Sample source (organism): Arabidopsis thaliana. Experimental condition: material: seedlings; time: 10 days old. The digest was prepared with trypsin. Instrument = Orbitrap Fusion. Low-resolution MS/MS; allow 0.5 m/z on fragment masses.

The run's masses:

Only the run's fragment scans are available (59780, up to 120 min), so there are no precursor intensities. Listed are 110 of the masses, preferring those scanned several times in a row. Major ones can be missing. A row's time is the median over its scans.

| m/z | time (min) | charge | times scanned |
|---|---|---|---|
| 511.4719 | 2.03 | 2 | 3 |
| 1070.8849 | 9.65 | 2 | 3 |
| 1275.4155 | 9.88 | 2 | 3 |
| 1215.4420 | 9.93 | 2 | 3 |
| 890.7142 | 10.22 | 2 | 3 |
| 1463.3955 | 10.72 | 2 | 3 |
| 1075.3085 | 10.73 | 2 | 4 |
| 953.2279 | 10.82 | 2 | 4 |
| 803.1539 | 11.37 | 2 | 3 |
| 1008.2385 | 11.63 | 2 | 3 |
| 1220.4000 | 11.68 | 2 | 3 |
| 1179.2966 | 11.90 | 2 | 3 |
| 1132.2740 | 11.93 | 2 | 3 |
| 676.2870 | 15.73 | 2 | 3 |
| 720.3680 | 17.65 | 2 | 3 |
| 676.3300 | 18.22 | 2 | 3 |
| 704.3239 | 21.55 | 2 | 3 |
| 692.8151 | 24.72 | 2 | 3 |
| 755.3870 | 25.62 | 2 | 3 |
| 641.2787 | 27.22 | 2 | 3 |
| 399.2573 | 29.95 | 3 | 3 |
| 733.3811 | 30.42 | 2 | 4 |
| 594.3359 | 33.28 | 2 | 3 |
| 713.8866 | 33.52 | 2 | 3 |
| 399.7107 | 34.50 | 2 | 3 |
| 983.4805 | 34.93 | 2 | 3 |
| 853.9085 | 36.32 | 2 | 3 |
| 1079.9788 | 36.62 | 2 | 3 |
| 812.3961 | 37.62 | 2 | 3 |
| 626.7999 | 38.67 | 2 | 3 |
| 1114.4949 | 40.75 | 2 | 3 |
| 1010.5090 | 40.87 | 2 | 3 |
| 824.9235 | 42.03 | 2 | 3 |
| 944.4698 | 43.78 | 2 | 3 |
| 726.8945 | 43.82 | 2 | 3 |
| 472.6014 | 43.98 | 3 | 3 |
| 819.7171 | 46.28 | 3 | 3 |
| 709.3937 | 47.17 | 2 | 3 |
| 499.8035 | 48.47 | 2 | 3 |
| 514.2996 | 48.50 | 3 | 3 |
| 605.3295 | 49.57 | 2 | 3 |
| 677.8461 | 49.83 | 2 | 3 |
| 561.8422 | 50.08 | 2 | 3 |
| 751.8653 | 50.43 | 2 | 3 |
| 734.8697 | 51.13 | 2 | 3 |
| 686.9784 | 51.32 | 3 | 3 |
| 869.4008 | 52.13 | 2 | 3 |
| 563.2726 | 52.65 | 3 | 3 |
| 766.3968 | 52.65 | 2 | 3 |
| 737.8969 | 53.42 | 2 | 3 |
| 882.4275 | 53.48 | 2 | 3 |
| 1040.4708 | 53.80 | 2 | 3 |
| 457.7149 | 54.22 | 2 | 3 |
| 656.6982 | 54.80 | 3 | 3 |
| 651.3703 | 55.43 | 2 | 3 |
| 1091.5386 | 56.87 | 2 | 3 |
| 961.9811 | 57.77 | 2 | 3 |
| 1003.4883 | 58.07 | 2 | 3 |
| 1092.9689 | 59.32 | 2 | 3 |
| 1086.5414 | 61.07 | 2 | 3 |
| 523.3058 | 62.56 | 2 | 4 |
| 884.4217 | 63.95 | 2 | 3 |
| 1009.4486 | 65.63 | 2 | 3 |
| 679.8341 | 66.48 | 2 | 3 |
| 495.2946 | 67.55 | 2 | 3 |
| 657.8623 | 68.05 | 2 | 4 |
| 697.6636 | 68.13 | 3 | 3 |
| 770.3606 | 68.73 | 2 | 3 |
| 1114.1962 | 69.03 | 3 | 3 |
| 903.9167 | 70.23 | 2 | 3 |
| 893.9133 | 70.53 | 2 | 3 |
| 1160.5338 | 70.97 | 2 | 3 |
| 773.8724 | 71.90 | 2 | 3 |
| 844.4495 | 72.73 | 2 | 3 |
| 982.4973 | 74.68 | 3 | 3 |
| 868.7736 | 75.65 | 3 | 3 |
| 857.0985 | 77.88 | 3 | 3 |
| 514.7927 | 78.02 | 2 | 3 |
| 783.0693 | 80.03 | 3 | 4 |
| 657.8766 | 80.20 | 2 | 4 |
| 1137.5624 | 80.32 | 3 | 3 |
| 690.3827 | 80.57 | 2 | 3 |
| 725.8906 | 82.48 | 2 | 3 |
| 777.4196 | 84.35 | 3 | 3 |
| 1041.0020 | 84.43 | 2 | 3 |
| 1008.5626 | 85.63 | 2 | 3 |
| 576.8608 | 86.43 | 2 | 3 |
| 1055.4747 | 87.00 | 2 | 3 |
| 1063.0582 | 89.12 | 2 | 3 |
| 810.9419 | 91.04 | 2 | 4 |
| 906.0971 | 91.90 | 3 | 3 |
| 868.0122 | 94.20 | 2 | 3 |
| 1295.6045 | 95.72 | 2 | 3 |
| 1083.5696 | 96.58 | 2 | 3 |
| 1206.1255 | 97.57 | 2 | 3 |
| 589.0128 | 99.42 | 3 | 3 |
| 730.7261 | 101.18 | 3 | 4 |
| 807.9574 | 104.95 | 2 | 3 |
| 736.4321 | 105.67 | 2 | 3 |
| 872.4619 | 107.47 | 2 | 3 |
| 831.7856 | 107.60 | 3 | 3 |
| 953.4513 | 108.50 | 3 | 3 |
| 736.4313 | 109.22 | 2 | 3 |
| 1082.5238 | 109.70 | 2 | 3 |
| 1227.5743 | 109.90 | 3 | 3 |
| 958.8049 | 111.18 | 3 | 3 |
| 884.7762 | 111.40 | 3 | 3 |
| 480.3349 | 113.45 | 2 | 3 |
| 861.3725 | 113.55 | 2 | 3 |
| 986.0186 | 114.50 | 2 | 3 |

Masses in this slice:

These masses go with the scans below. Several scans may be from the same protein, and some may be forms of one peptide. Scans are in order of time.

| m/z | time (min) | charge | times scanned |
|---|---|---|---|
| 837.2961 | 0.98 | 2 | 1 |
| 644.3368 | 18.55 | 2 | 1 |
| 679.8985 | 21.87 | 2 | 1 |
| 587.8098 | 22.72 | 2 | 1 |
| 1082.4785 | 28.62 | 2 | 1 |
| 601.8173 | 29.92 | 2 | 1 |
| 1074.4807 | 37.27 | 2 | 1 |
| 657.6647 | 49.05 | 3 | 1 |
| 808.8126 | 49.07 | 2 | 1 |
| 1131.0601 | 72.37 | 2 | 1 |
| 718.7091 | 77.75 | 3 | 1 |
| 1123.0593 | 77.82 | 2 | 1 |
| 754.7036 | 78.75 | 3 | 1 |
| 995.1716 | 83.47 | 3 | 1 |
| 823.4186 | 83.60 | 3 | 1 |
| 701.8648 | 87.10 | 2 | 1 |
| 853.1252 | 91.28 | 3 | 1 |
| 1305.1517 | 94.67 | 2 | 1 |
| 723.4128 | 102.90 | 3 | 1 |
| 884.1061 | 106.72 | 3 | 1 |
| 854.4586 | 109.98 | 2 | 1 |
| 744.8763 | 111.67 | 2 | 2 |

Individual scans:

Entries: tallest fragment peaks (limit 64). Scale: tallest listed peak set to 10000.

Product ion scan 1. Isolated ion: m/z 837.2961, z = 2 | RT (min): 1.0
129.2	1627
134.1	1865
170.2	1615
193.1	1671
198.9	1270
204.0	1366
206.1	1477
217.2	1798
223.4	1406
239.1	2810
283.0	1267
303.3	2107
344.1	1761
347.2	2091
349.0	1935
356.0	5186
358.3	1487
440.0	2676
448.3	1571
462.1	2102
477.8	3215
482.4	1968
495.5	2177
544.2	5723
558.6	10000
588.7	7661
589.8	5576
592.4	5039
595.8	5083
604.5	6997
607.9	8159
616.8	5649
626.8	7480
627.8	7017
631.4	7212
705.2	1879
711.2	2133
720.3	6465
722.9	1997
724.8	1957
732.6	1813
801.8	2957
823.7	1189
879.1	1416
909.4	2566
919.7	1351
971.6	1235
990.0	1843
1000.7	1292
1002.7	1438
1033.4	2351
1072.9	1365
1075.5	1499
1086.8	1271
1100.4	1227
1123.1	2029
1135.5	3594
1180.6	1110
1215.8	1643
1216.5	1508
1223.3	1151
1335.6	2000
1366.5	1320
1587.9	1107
Possible identities: no confident match

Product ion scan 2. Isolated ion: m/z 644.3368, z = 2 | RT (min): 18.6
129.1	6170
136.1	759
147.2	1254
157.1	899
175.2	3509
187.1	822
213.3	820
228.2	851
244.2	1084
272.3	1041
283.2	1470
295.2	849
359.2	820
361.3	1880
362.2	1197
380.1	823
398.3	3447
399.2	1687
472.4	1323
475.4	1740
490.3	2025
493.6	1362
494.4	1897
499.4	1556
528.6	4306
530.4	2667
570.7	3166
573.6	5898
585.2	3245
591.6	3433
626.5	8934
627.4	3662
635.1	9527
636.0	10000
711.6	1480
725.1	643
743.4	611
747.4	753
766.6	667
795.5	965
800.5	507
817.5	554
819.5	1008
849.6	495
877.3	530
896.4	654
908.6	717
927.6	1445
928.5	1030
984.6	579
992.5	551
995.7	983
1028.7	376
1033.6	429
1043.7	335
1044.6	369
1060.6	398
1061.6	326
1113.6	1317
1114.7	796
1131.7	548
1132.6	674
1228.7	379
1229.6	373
Possible identities: {"RAQILESEGER": 0.99}
Source protein: hypothetical protein (AT9943_LOCUS16861, A0A7G2F177)
Fragment matches:
ion	m/z
precursor-H2O^2	635.1
a1	129.1
y1	175.2
y4	490.3
y3	361.3
b6	711.6
b8	927.6
b10	1113.6
b8 isotope	928.5
y7	819.5
y1-H2O	157.1
b2	228.2
b9	984.6
y10	1131.7
y9	1060.6
y9-NH3	1043.7
y9 isotope	1061.6

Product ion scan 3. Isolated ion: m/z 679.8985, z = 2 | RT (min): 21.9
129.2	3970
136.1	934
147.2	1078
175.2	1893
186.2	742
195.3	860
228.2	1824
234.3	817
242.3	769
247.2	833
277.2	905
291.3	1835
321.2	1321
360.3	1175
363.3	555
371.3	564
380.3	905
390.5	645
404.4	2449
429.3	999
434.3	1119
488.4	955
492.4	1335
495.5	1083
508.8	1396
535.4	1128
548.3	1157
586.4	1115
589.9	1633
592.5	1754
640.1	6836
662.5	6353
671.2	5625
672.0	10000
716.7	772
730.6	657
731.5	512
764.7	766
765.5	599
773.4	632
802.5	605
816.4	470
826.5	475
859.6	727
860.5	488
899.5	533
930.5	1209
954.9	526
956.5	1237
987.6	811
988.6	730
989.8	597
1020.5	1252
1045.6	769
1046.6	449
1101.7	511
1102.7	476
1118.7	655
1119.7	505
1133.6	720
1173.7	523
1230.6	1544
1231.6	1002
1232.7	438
Possible identities: {"KEISKIPSLSEK": 0.90}
Source protein: Small ribosomal subunit protein uS14c (rps14, P56804)
Fragment matches:
ion	m/z
precursor-H2O^2	671.2
y1-H2O	129.2
y11	1230.6
b5	586.4
y1	147.2
y11 isotope	1231.6
y7	773.4
b3	371.3
y3	363.3
y10	1101.7

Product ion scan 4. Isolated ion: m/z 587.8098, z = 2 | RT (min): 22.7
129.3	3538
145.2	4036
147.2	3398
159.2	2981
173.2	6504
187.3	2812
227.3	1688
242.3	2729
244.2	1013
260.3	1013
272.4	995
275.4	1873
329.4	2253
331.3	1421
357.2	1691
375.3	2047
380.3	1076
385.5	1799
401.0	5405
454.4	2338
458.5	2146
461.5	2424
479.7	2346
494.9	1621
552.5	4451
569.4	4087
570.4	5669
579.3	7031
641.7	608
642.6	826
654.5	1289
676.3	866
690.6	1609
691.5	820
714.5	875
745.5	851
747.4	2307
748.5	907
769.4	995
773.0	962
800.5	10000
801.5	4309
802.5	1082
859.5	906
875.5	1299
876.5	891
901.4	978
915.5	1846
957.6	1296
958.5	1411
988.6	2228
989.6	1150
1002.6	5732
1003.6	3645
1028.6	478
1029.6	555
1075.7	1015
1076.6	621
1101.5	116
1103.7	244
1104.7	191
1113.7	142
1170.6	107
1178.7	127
Possible identities: {"ATSDPEIWKK": 0.99}
Source protein: Pyruvate dehydrogenase E1 component subunit alpha-3, chloroplastic (PDH-E1 ALPHA, O24457)
Fragment matches:
ion	m/z
y6	800.5
precursor-H2O^2	579.3
b2	173.2
y8	1002.6
y6^2	401.0
y9^2	552.5
y6 isotope	801.5
a2	145.2
y8 isotope	1003.6
y1-H2O	129.3
y1	147.2
imm W	159.2
b3-H2O	242.3
y3	461.5
b5-H2O	454.4
y7^2	458.5
b4	375.3
y2	275.4
y7	915.5
b4-H2O	357.2
b3	260.3
b7	714.5
b9	1028.6
y9	1103.7
y9 isotope	1104.7

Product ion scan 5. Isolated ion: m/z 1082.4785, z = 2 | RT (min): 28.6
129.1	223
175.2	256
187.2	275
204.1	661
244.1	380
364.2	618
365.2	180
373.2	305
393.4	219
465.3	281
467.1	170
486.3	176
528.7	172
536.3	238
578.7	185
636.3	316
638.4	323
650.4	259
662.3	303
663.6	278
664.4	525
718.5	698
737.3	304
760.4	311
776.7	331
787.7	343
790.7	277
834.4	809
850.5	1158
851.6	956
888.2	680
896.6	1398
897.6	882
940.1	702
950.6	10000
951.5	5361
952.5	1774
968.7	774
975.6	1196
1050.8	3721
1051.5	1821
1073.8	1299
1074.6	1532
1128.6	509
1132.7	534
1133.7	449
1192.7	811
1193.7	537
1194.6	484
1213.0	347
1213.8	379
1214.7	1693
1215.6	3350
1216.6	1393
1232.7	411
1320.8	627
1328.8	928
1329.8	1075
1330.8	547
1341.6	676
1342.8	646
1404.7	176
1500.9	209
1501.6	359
Possible identities: {"TIASPGHGIMAM(ox)DESNATC(cam)GK": 0.70, "TIASPGHGIM(ox)AMDESNATC(cam)GK": 0.30}
Source protein: Fructose-bisphosphate aldolase 1, chloroplastic (FBA1, Q9SJU4)
Fragment matches for the first candidate:
ion	m/z
y17^2	896.6
precursor-H2O^2	1073.8
y19^2	975.6
b17^2	850.5
b9	834.4
y18^2	940.1
y2	204.1
y3	364.2
b7	664.4
y10	1128.6
a7	636.3
b4	373.2
y7	737.3
y4	465.3
y6	650.4
y5	536.3
y1-H2O	129.1
y3 isotope	365.2

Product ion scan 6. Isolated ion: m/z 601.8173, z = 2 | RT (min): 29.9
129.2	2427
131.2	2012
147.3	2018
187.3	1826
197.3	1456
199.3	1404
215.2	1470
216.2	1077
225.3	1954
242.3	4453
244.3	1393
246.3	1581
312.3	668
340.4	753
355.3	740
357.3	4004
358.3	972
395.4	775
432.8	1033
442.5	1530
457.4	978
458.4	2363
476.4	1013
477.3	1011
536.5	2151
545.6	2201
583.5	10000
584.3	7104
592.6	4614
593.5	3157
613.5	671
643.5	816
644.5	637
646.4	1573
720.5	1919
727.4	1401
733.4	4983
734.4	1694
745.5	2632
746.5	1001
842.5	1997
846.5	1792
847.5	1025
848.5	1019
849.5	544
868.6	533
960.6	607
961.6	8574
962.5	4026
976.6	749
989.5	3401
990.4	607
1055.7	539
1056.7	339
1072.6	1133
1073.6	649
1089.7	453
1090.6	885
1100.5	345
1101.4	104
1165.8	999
Possible identities: {"LQDISSTPDVK": 0.99}
Source protein: Myosin-binding protein 1 (MYOB1, F4HXQ7)
Fragment matches:
ion	m/z
y9	961.6
y7	733.4
precursor-H2O^2	592.6
b2	242.3
y9 isotope	962.5
b3	357.3
b7	745.5
y1-H2O	129.2
y4	458.4
y10^2	545.6
y10-H2O^2	536.5
y1	147.3
b8	842.5
b2-NH3	225.3
y8	846.5
y7 isotope	734.4
y2	246.3
y6	646.4
b7-H2O	727.4
y10-NH3	1072.6
y8 isotope	847.5
b7 isotope	746.5
b3 isotope	358.3
b3-NH3	340.4
y10-NH3 isotope	1073.6
y10	1089.7

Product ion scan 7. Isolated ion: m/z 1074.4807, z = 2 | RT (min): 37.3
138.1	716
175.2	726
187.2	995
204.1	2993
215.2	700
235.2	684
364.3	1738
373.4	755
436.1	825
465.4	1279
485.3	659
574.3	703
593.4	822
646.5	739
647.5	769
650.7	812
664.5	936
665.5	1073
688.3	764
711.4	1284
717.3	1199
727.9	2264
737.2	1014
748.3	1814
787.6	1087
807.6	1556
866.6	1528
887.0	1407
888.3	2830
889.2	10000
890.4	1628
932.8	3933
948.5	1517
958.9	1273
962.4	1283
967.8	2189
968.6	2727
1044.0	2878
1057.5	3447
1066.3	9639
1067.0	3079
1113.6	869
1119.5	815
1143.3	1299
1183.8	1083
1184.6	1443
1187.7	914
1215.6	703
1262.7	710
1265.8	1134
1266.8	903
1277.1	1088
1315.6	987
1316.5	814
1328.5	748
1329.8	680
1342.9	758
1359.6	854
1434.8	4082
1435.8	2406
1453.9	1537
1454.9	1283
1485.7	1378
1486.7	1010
Possible identities: {"TIASPGHGIMAMDESNATC(cam)GK": 0.99}
Source protein: Fructose-bisphosphate aldolase 1, chloroplastic (FBA1, Q9SJU4)
Fragment matches:
ion	m/z
y2	204.1
y19^2	967.8
y3	364.3
y8	866.6
y4	465.4
y7	737.2
a2 or y2-NH3	187.2
b7	664.5
b7-NH3	647.5
b4	373.4
b7-H2O	646.5
b2	215.2

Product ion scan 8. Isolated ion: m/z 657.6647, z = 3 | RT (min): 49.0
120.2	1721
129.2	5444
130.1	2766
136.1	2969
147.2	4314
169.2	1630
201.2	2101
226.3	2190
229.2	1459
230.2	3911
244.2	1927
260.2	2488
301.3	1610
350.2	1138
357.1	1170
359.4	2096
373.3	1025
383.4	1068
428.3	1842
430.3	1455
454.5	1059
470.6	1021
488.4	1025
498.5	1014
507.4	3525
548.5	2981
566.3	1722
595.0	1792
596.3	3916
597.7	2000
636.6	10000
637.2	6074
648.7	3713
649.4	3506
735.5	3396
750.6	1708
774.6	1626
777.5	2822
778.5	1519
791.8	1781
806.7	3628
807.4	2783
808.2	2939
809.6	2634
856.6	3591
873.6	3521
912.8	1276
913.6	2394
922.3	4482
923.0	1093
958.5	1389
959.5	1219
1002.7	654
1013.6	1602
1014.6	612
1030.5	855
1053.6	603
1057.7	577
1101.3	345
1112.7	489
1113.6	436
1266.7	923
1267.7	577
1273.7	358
Possible identities: {"KGPAFGM(ox)PGVHVDGMDVLK": 0.99}
Source protein: Pyruvate dehydrogenase E1 component subunit alpha-3, chloroplastic (PDH-E1 ALPHA, O24457)
Fragment matches:
ion	m/z
y1-H2O	129.2
y18^2	922.3
y1	147.2
y17^3	596.3
b16^2	806.7
b17^2	856.6
y9^2	507.4
b11^2	548.5
y7	777.5
y15^2	809.6
y2	260.2
y3	359.4
b12^2	597.7
imm F	120.2
y9	1013.6
y7 isotope	778.5
b9^2	430.3
b10	958.5
y9-H2O^2	498.5
y12	1266.7
y9 isotope	1014.6
y12 isotope	1267.7
y10	1112.7
y10 isotope	1113.6

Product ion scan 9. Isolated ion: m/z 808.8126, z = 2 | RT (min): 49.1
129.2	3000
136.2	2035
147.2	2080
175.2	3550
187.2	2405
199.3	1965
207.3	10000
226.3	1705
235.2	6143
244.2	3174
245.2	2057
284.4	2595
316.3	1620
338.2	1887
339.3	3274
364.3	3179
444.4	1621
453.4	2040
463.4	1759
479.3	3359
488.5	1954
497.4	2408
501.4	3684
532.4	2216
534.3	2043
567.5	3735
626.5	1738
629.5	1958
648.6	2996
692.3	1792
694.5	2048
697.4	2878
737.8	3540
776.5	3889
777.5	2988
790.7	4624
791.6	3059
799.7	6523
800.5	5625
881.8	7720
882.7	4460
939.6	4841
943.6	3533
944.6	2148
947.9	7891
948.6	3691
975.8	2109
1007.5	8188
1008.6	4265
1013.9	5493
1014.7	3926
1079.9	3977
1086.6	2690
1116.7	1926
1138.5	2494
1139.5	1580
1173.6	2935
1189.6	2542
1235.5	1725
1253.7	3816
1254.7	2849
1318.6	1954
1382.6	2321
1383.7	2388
Possible identities: {"SFEDMC(cam)AQM(ox)YYR": 0.99}
Source protein: Pyruvate dehydrogenase E1 component subunit alpha-3, chloroplastic (PDH-E1 ALPHA, O24457)
Fragment matches:
ion	m/z
a2	207.3
y7	1007.5
precursor-H2O^2	799.7
b2	235.2
y7 isotope	1008.6
y5	776.5
y9	1253.7
y3	501.4
y1	175.2
b4	479.3
b3	364.3
y4	648.6
y9 isotope	1254.7
y8	1138.5
y10 isotope	1383.7
y10	1382.6
imm Y	136.2
y2	338.2
y9-H2O	1235.5
y8 isotope	1139.5

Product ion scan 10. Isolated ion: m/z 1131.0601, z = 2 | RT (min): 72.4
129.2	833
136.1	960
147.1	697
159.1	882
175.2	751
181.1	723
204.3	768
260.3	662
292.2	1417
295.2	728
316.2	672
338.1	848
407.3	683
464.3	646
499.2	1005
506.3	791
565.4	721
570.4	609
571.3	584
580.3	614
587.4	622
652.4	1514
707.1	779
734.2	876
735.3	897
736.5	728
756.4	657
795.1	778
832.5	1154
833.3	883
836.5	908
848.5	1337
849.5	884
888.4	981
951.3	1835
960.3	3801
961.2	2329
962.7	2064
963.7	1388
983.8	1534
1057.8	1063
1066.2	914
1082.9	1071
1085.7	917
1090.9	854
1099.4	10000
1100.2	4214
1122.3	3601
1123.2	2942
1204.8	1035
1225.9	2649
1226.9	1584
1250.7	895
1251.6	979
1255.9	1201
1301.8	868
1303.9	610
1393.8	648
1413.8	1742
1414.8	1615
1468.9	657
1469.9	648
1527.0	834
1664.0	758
Possible identities: {"M(ox)FGFVHLYNGQEAVSTGFIK": 0.99}
Source protein: Pyruvate dehydrogenase E1 component subunit alpha-3, chloroplastic (PDH-E1 ALPHA, O24457)
Fragment matches:
ion	m/z
precursor-H2O^2	1122.3
y13	1413.8
y13 isotope	1414.8
y6	652.4
b7	848.5
y15^2	832.5
y19^2	1057.8
b4	499.2
imm Y	136.1
b6	735.3
y12	1250.7
b7 isotope	849.5
y14	1527.0
y1-H2O	129.2
y15	1664.0
b2	295.2
y5	565.4
y1	147.1
y3	407.3
y2	260.3
y4	464.3
b5-H2O	580.3
a5	570.4

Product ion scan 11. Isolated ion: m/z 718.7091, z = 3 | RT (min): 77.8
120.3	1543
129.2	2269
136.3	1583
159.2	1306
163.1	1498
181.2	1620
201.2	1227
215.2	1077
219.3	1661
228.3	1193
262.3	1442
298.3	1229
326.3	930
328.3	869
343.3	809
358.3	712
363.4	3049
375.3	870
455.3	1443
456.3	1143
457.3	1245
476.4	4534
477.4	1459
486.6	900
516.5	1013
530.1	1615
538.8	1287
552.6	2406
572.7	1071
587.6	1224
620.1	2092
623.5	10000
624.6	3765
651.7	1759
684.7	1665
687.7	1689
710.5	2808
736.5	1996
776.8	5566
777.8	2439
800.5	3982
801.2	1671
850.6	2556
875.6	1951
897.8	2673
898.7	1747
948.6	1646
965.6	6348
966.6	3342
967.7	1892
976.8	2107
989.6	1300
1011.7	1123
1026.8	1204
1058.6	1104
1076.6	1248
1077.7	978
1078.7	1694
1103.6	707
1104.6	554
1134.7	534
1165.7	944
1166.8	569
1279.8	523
Possible identities: {"VFKEEEINSLDNLFLTSR": 0.99}
Source protein: Myosin-binding protein 1 (MYOB1, F4HXQ7)
Fragment matches:
ion	m/z
y5	623.5
y8	965.6
y4	476.4
y5 isotope	624.6
y8 isotope	966.6
y3	363.4
y7	850.6
y6	736.5
b7	875.6
y9	1078.7
a2	219.3
y8-NH3	948.6
y4 isotope	477.4
y2	262.3
b8	989.6
b9^2	538.8
b9	1076.6
b9-H2O	1058.6
b9 isotope	1077.7
y10	1165.7
b3	375.3
b3-NH3	358.3
y10 isotope	1166.8
y11	1279.8

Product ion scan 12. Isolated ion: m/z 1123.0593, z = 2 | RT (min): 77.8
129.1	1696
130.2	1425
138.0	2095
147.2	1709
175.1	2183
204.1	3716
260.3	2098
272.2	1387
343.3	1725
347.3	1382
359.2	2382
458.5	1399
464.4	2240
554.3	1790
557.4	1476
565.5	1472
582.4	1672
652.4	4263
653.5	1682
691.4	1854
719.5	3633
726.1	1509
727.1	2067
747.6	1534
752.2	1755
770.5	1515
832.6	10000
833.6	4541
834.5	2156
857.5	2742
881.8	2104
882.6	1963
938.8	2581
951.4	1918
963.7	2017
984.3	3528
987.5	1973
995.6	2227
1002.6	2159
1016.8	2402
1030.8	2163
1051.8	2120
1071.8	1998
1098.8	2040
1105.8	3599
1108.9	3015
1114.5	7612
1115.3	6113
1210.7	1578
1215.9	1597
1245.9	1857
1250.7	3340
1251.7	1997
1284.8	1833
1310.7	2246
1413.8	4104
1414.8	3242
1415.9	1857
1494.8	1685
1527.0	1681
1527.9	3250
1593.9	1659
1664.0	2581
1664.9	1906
Compared with scan 10, this peptide measures about 16.00 Da lighter. The peaks in common include that scan's y2, y4, y5, y6, y12, y13, y14 and y15. Moved by the same mass: that scan's b6 to 719.5.
Possible identities: {"MFGFVHLYNGQEAVSTGFIK": 0.99}
Source protein: Pyruvate dehydrogenase E1 component subunit alpha-3, chloroplastic (PDH-E1 ALPHA, O24457)
Fragment matches:
ion	m/z
y15^2 or b7	832.6
precursor-H2O^2	1114.5
y6	652.4
y13	1413.8
b6	719.5
y18^2	984.3
y12	1250.7
y13 isotope	1414.8
y15	1664.0
y4	464.4
b8	995.6
y2	260.3
y12 isotope	1251.7
y15 isotope	1664.9
a6	691.4
a5	554.3
y1	147.2
b13	1494.8
y6 isotope	653.5
y14	1527.0
b5	582.4
b14	1593.9
y5	565.5

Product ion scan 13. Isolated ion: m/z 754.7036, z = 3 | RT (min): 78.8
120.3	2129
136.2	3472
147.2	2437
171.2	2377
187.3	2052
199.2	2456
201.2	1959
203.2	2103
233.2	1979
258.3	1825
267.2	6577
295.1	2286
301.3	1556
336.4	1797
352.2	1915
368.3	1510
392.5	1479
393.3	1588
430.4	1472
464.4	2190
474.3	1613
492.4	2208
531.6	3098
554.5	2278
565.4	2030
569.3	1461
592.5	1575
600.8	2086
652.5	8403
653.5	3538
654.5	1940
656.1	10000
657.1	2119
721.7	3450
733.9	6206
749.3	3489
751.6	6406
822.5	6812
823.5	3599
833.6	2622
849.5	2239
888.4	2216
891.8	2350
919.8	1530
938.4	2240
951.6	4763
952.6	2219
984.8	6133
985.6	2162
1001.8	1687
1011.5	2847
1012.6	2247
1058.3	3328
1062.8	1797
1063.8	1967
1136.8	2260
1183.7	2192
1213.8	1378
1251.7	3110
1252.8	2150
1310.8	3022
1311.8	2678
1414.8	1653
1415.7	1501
Against scan 10, this peptide measures about 0.98 Da heavier. The peaks in common include scan 10's b2, y1, y4, y5 and y6.
Possible identities: {"M(ox)FGFVHLYN(deam)GQEAVSTGFIK": 0.90}
Source protein: Pyruvate dehydrogenase E1 component subunit alpha-3, chloroplastic (PDH-E1 ALPHA, O24457)
Fragment matches:
ion	m/z
y6	652.5
y8	822.5
a2	267.2
y7	751.6
y18^2	984.8
y9	951.6
y8 isotope	823.5
y6 isotope	653.5
imm Y	136.2
y19^2	1058.3
y12	1251.7
b8	1011.5
y1	147.2
b2	295.1
y11	1136.8
b8 isotope	1012.6
b15^2	849.5
y9 isotope	952.6
b10	1183.7
y4	464.4
y12 isotope	1252.8
y5	565.4
b3	352.2
y13	1414.8
b10^2	592.5
b6^2	368.3
y13 isotope	1415.7

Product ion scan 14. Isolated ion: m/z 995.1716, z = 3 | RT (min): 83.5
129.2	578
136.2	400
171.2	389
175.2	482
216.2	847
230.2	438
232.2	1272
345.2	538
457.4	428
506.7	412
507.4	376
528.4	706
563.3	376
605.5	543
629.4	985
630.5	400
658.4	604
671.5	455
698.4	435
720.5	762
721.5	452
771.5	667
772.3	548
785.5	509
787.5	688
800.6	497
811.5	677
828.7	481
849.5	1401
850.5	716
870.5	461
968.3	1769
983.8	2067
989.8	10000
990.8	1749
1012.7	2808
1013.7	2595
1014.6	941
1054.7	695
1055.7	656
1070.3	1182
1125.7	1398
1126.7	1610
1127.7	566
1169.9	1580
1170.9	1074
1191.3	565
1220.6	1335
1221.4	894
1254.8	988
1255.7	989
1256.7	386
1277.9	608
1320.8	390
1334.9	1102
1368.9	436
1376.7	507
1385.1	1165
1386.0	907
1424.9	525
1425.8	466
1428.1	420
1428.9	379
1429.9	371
Possible identities: {"QSTNNTSLLITKEEGLELYEDM(ox)ILGR": 0.99}
Source protein: Pyruvate dehydrogenase E1 component subunit alpha-3, chloroplastic (PDH-E1 ALPHA, O24457)
Fragment matches:
ion	m/z
y8	1012.7
y20^2	1169.9
y7	849.5
y9	1125.7
y21^2	1220.6
y2	232.2
y24^2	1385.1
y10	1254.8
b6-NH3	629.4
b2	216.2
y6	720.5
y7 isotope	850.5
b5-NH3	528.4
b10-H2O	1054.7
b14-H2O^2	771.5
y5	605.5
y3	345.2
y12	1424.9
y1	175.2
y12 isotope	1425.8
y6 isotope	721.5
imm Y	136.2
b6-NH3 isotope	630.5

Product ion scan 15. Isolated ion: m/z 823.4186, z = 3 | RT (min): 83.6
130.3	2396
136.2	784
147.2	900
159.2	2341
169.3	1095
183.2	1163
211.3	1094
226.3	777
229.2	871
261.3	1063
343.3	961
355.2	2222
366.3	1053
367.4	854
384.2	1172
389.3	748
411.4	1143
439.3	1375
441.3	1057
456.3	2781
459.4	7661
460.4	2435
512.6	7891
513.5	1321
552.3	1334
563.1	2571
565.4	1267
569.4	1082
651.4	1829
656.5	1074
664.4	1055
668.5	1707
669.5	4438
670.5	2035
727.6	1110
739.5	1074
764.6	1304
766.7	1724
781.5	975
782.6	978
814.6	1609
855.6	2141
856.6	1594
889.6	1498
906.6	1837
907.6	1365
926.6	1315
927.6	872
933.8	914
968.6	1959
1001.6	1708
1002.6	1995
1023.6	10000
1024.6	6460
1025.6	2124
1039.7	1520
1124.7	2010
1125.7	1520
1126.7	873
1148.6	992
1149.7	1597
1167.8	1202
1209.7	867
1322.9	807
Possible identities: unidentified

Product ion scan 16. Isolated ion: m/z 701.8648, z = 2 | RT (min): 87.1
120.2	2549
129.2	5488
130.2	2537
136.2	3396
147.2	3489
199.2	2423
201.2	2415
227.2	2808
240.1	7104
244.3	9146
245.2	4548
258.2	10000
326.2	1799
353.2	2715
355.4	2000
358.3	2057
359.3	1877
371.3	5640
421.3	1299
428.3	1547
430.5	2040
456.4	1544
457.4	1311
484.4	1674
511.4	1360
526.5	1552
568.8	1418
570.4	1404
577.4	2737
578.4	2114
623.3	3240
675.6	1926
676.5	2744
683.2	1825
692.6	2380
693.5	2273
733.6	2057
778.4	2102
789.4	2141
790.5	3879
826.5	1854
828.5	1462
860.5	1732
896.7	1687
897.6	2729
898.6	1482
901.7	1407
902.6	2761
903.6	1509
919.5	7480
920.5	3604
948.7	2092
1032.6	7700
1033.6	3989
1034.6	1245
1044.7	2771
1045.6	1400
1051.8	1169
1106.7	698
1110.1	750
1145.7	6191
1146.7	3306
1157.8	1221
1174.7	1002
Possible identities: {"(ac)-SQLLENVFADPK": 0.85}
Source protein: Pyruvate dehydrogenase E1 component subunit alpha-3, chloroplastic (PDH-E1 ALPHA, O24457)
Fragment matches:
ion	m/z
b2	258.2
y2	244.3
y9	1032.6
y8	919.5
b2-H2O	240.1
y10	1145.7
b3	371.3
y1-H2O	129.2
y9 isotope	1033.6
y7	790.5
y8 isotope	920.5
y1	147.2
y10 isotope	1146.7
y2-NH3	227.2
b9	1044.7
y6	676.5
y5	577.4
b3-H2O	353.2
imm F	120.2
y3	359.3
b7	826.5
b4	484.4
a4	456.4
b9 isotope	1045.6

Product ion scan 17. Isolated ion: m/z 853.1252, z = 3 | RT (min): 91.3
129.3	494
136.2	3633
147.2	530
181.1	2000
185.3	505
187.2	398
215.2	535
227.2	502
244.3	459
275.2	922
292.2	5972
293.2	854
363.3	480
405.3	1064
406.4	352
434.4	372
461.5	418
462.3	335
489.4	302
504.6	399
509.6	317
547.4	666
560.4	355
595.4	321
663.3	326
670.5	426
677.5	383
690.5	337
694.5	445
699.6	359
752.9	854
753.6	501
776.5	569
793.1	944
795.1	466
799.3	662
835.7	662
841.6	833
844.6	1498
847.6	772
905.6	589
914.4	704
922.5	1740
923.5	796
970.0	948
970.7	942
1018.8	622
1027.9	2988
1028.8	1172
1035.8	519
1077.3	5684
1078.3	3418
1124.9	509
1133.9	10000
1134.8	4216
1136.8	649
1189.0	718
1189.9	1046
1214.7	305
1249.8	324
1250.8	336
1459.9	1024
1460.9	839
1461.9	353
Possible identities: {"YQIVDLQTHPIITLPYDLATDK": 0.99}
Source protein: Myosin-binding protein 1 (MYOB1, F4HXQ7)
Fragment matches:
ion	m/z
y20^2	1133.9
b2	292.2
y19^2	1077.3
imm Y	136.2
y18^2	1027.9
y8	922.5
b3	405.3
y13	1459.9
y17^2	970.0
b2-NH3	275.2
b13-H2O^2	752.9
y13 isotope	1460.9
y8 isotope	923.5
y5	547.4
y10	1136.8
y1	147.2
y3	363.3
y2-H2O	244.3
b4	504.6
y4	434.4
b3 isotope	406.4
y11	1249.8

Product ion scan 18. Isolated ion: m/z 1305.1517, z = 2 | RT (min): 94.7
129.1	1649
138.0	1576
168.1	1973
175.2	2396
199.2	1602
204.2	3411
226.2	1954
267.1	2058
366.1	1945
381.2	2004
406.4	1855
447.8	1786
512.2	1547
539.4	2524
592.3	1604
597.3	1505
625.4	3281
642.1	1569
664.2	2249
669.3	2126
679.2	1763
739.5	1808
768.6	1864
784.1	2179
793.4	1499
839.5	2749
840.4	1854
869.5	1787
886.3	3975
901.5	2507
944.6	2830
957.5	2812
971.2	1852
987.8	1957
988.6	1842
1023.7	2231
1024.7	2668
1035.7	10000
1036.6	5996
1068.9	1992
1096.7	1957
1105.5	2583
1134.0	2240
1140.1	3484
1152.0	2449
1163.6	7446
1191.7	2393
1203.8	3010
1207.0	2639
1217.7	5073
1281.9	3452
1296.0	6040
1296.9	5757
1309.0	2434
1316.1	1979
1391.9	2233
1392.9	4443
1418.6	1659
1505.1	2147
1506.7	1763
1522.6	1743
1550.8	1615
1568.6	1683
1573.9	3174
Possible identities: {"EHNMLGGFAFIGEGIPVATGAAFSSK with an M+1 precursor": 0.99}
Source protein: Pyruvate dehydrogenase E1 component subunit alpha-3, chloroplastic (PDH-E1 ALPHA, O24457)
Fragment matches:
ion	m/z
y11	1035.7
precursor-H2O^2	1296.0
y11 isotope	1036.6
b11	1217.7
b8	886.3
b5	625.4
b15	1573.9
b9	957.5
y9	839.5
y5	539.4
y15	1391.9
b2	267.1
b3	381.2
y8	768.6
y9 isotope	840.4
b7	739.5
b8-NH3	869.5
y1-H2O	129.1
b4	512.2
a5	597.3

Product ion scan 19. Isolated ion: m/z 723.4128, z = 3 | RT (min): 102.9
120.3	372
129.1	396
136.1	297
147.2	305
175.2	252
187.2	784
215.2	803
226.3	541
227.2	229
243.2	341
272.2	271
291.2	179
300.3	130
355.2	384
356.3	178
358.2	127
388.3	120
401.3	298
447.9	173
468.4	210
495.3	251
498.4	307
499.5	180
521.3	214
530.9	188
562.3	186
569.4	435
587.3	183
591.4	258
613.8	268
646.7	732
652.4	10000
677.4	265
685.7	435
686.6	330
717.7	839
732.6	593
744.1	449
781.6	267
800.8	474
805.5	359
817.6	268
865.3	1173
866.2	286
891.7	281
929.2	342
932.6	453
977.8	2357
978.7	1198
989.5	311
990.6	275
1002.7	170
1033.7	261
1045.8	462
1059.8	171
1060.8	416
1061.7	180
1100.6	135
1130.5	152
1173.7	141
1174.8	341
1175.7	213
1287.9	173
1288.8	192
Possible identities: {"LTPQELAELIAAIKDGTISGK": 0.99}
Source protein: Glutamyl-tRNA(Gln) amidotransferase subunit B, chloroplastic/mitochondrial (GATB, Q9FV81)
Fragment matches:
ion	m/z
y19^3	652.4
y19^2	977.8
y17^2	865.3
precursor-H2O^3	717.7
b2	215.2
y16^2	800.8
y15^2	744.1
b5	569.4
y11	1060.8
y1-H2O	129.1
y8	805.5
y18^2	929.2
y10	989.5
y1	147.2
y7	677.4
y10^2	495.3
y11 isotope	1061.7
y12	1173.7

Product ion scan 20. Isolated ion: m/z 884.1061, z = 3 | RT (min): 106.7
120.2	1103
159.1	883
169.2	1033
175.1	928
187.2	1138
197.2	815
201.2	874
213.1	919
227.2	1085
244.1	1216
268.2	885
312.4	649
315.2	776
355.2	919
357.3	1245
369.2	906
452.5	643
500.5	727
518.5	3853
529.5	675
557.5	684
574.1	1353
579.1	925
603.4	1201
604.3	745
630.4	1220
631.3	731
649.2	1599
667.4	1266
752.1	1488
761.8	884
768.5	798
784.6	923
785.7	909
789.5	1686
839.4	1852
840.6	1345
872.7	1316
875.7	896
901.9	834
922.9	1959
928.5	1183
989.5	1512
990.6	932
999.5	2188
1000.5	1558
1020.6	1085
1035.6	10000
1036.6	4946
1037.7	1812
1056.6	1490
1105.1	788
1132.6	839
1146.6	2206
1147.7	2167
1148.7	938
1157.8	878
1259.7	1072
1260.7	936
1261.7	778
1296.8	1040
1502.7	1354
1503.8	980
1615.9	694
Possible identities: no reliable match

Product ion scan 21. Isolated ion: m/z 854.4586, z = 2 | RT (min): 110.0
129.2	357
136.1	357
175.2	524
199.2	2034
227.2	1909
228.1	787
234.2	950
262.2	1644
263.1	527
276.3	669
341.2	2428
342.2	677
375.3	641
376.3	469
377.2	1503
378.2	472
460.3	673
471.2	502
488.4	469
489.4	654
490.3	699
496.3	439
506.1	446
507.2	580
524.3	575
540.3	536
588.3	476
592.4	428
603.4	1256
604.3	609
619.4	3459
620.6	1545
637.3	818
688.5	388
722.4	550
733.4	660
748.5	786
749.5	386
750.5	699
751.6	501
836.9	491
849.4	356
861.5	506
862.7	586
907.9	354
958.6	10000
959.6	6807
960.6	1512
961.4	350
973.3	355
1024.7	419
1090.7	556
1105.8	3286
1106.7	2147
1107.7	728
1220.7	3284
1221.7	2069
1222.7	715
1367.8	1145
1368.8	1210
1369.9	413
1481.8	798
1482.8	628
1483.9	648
Possible identities: {"LLNFDFPLEPFVTR": 0.99}
Source protein: Myosin-binding protein 1 (MYOB1, F4HXQ7)
Fragment matches:
ion	m/z
y8	958.6
y8 isotope	959.6
y5	619.4
y9	1105.8
y10	1220.7
b3	341.2
y9 isotope	1106.7
y10 isotope	1221.7
a2	199.2
b2	227.2
y5 isotope	620.6
b8	960.6
b5	603.4
y11 isotope	1368.8
y11	1367.8
y12	1481.8
y6	748.5
b6	750.5
a4	460.3
y2	276.3
b6-NH3	733.4
y3	375.3
y12 isotope	1482.8
b5 isotope	604.3
a6	722.4
y1	175.2
y7	861.5
b4-NH3	471.2
b4	488.4
y6 isotope	749.5
b8 isotope	961.4

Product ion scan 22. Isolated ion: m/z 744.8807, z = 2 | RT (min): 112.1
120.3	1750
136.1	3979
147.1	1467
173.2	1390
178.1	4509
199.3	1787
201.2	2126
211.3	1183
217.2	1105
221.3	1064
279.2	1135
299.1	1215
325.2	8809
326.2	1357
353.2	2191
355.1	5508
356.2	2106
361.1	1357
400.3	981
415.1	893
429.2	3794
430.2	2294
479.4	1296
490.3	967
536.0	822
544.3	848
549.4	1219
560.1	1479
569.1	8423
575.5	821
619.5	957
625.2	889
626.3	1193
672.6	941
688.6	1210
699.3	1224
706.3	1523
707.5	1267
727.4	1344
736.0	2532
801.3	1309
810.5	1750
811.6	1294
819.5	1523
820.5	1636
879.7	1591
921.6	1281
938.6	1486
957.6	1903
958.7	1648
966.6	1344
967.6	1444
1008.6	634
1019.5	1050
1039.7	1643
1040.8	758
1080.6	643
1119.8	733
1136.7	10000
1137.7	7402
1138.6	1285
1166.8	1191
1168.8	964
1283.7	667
Possible identities: unknown

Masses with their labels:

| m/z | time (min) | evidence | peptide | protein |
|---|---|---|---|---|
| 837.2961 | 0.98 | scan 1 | not assigned | - |
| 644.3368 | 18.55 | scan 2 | RAQILESEGER | hypothetical protein (A0A7G2F177) |
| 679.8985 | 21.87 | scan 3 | KEISKIPSLSEK | rps14 |
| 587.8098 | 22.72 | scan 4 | ATSDPEIWKK | PDH-E1 ALPHA |
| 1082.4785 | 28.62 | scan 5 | TIASPGHGIMAM(ox)DESNATC(cam)GK (site uncertain) | FBA1 |
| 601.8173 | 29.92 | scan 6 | LQDISSTPDVK | MYOB1 |
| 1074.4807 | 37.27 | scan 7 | TIASPGHGIMAMDESNATC(cam)GK | FBA1 |
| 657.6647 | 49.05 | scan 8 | KGPAFGM(ox)PGVHVDGMDVLK | PDH-E1 ALPHA |
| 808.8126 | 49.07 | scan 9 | SFEDMC(cam)AQM(ox)YYR | PDH-E1 ALPHA |
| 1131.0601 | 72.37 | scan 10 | M(ox)FGFVHLYNGQEAVSTGFIK | PDH-E1 ALPHA |
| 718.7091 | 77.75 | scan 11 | VFKEEEINSLDNLFLTSR | MYOB1 |
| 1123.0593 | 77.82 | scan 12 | MFGFVHLYNGQEAVSTGFIK | PDH-E1 ALPHA |
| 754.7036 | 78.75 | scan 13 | M(ox)FGFVHLYN(deam)GQEAVSTGFIK | PDH-E1 ALPHA |
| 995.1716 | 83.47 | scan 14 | QSTNNTSLLITKEEGLELYEDM(ox)ILGR | PDH-E1 ALPHA |
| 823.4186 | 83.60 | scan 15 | not assigned | - |
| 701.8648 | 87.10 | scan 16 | (ac)-SQLLENVFADPK | PDH-E1 ALPHA |
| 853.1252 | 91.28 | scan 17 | YQIVDLQTHPIITLPYDLATDK | MYOB1 |
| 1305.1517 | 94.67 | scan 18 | EHNMLGGFAFIGEGIPVATGAAFSSK with an M+1 precursor | PDH-E1 ALPHA |
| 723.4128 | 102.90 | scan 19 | LTPQELAELIAAIKDGTISGK | GATB |
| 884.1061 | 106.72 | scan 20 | not assigned | - |
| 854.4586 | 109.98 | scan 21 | LLNFDFPLEPFVTR | MYOB1 |
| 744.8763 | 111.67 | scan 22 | not assigned | - |

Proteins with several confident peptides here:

- Scans 4, 8, 9, 10, 12, 13, 14, 16 and 18: 7 peptides of Pyruvate dehydrogenase E1 component subunit alpha-3, chloroplastic (PDH-E1 ALPHA, O24457). These scans cover residues 70-107, 110-129, 182-207, 267-294 and 393-404 of its 428 residues.
- Scans 6, 11, 17 and 21: 4 peptides of Myosin-binding protein 1 (MYOB1, F4HXQ7). These scans cover residues 296-331, 366-383 and 400-410 of its 1113 residues.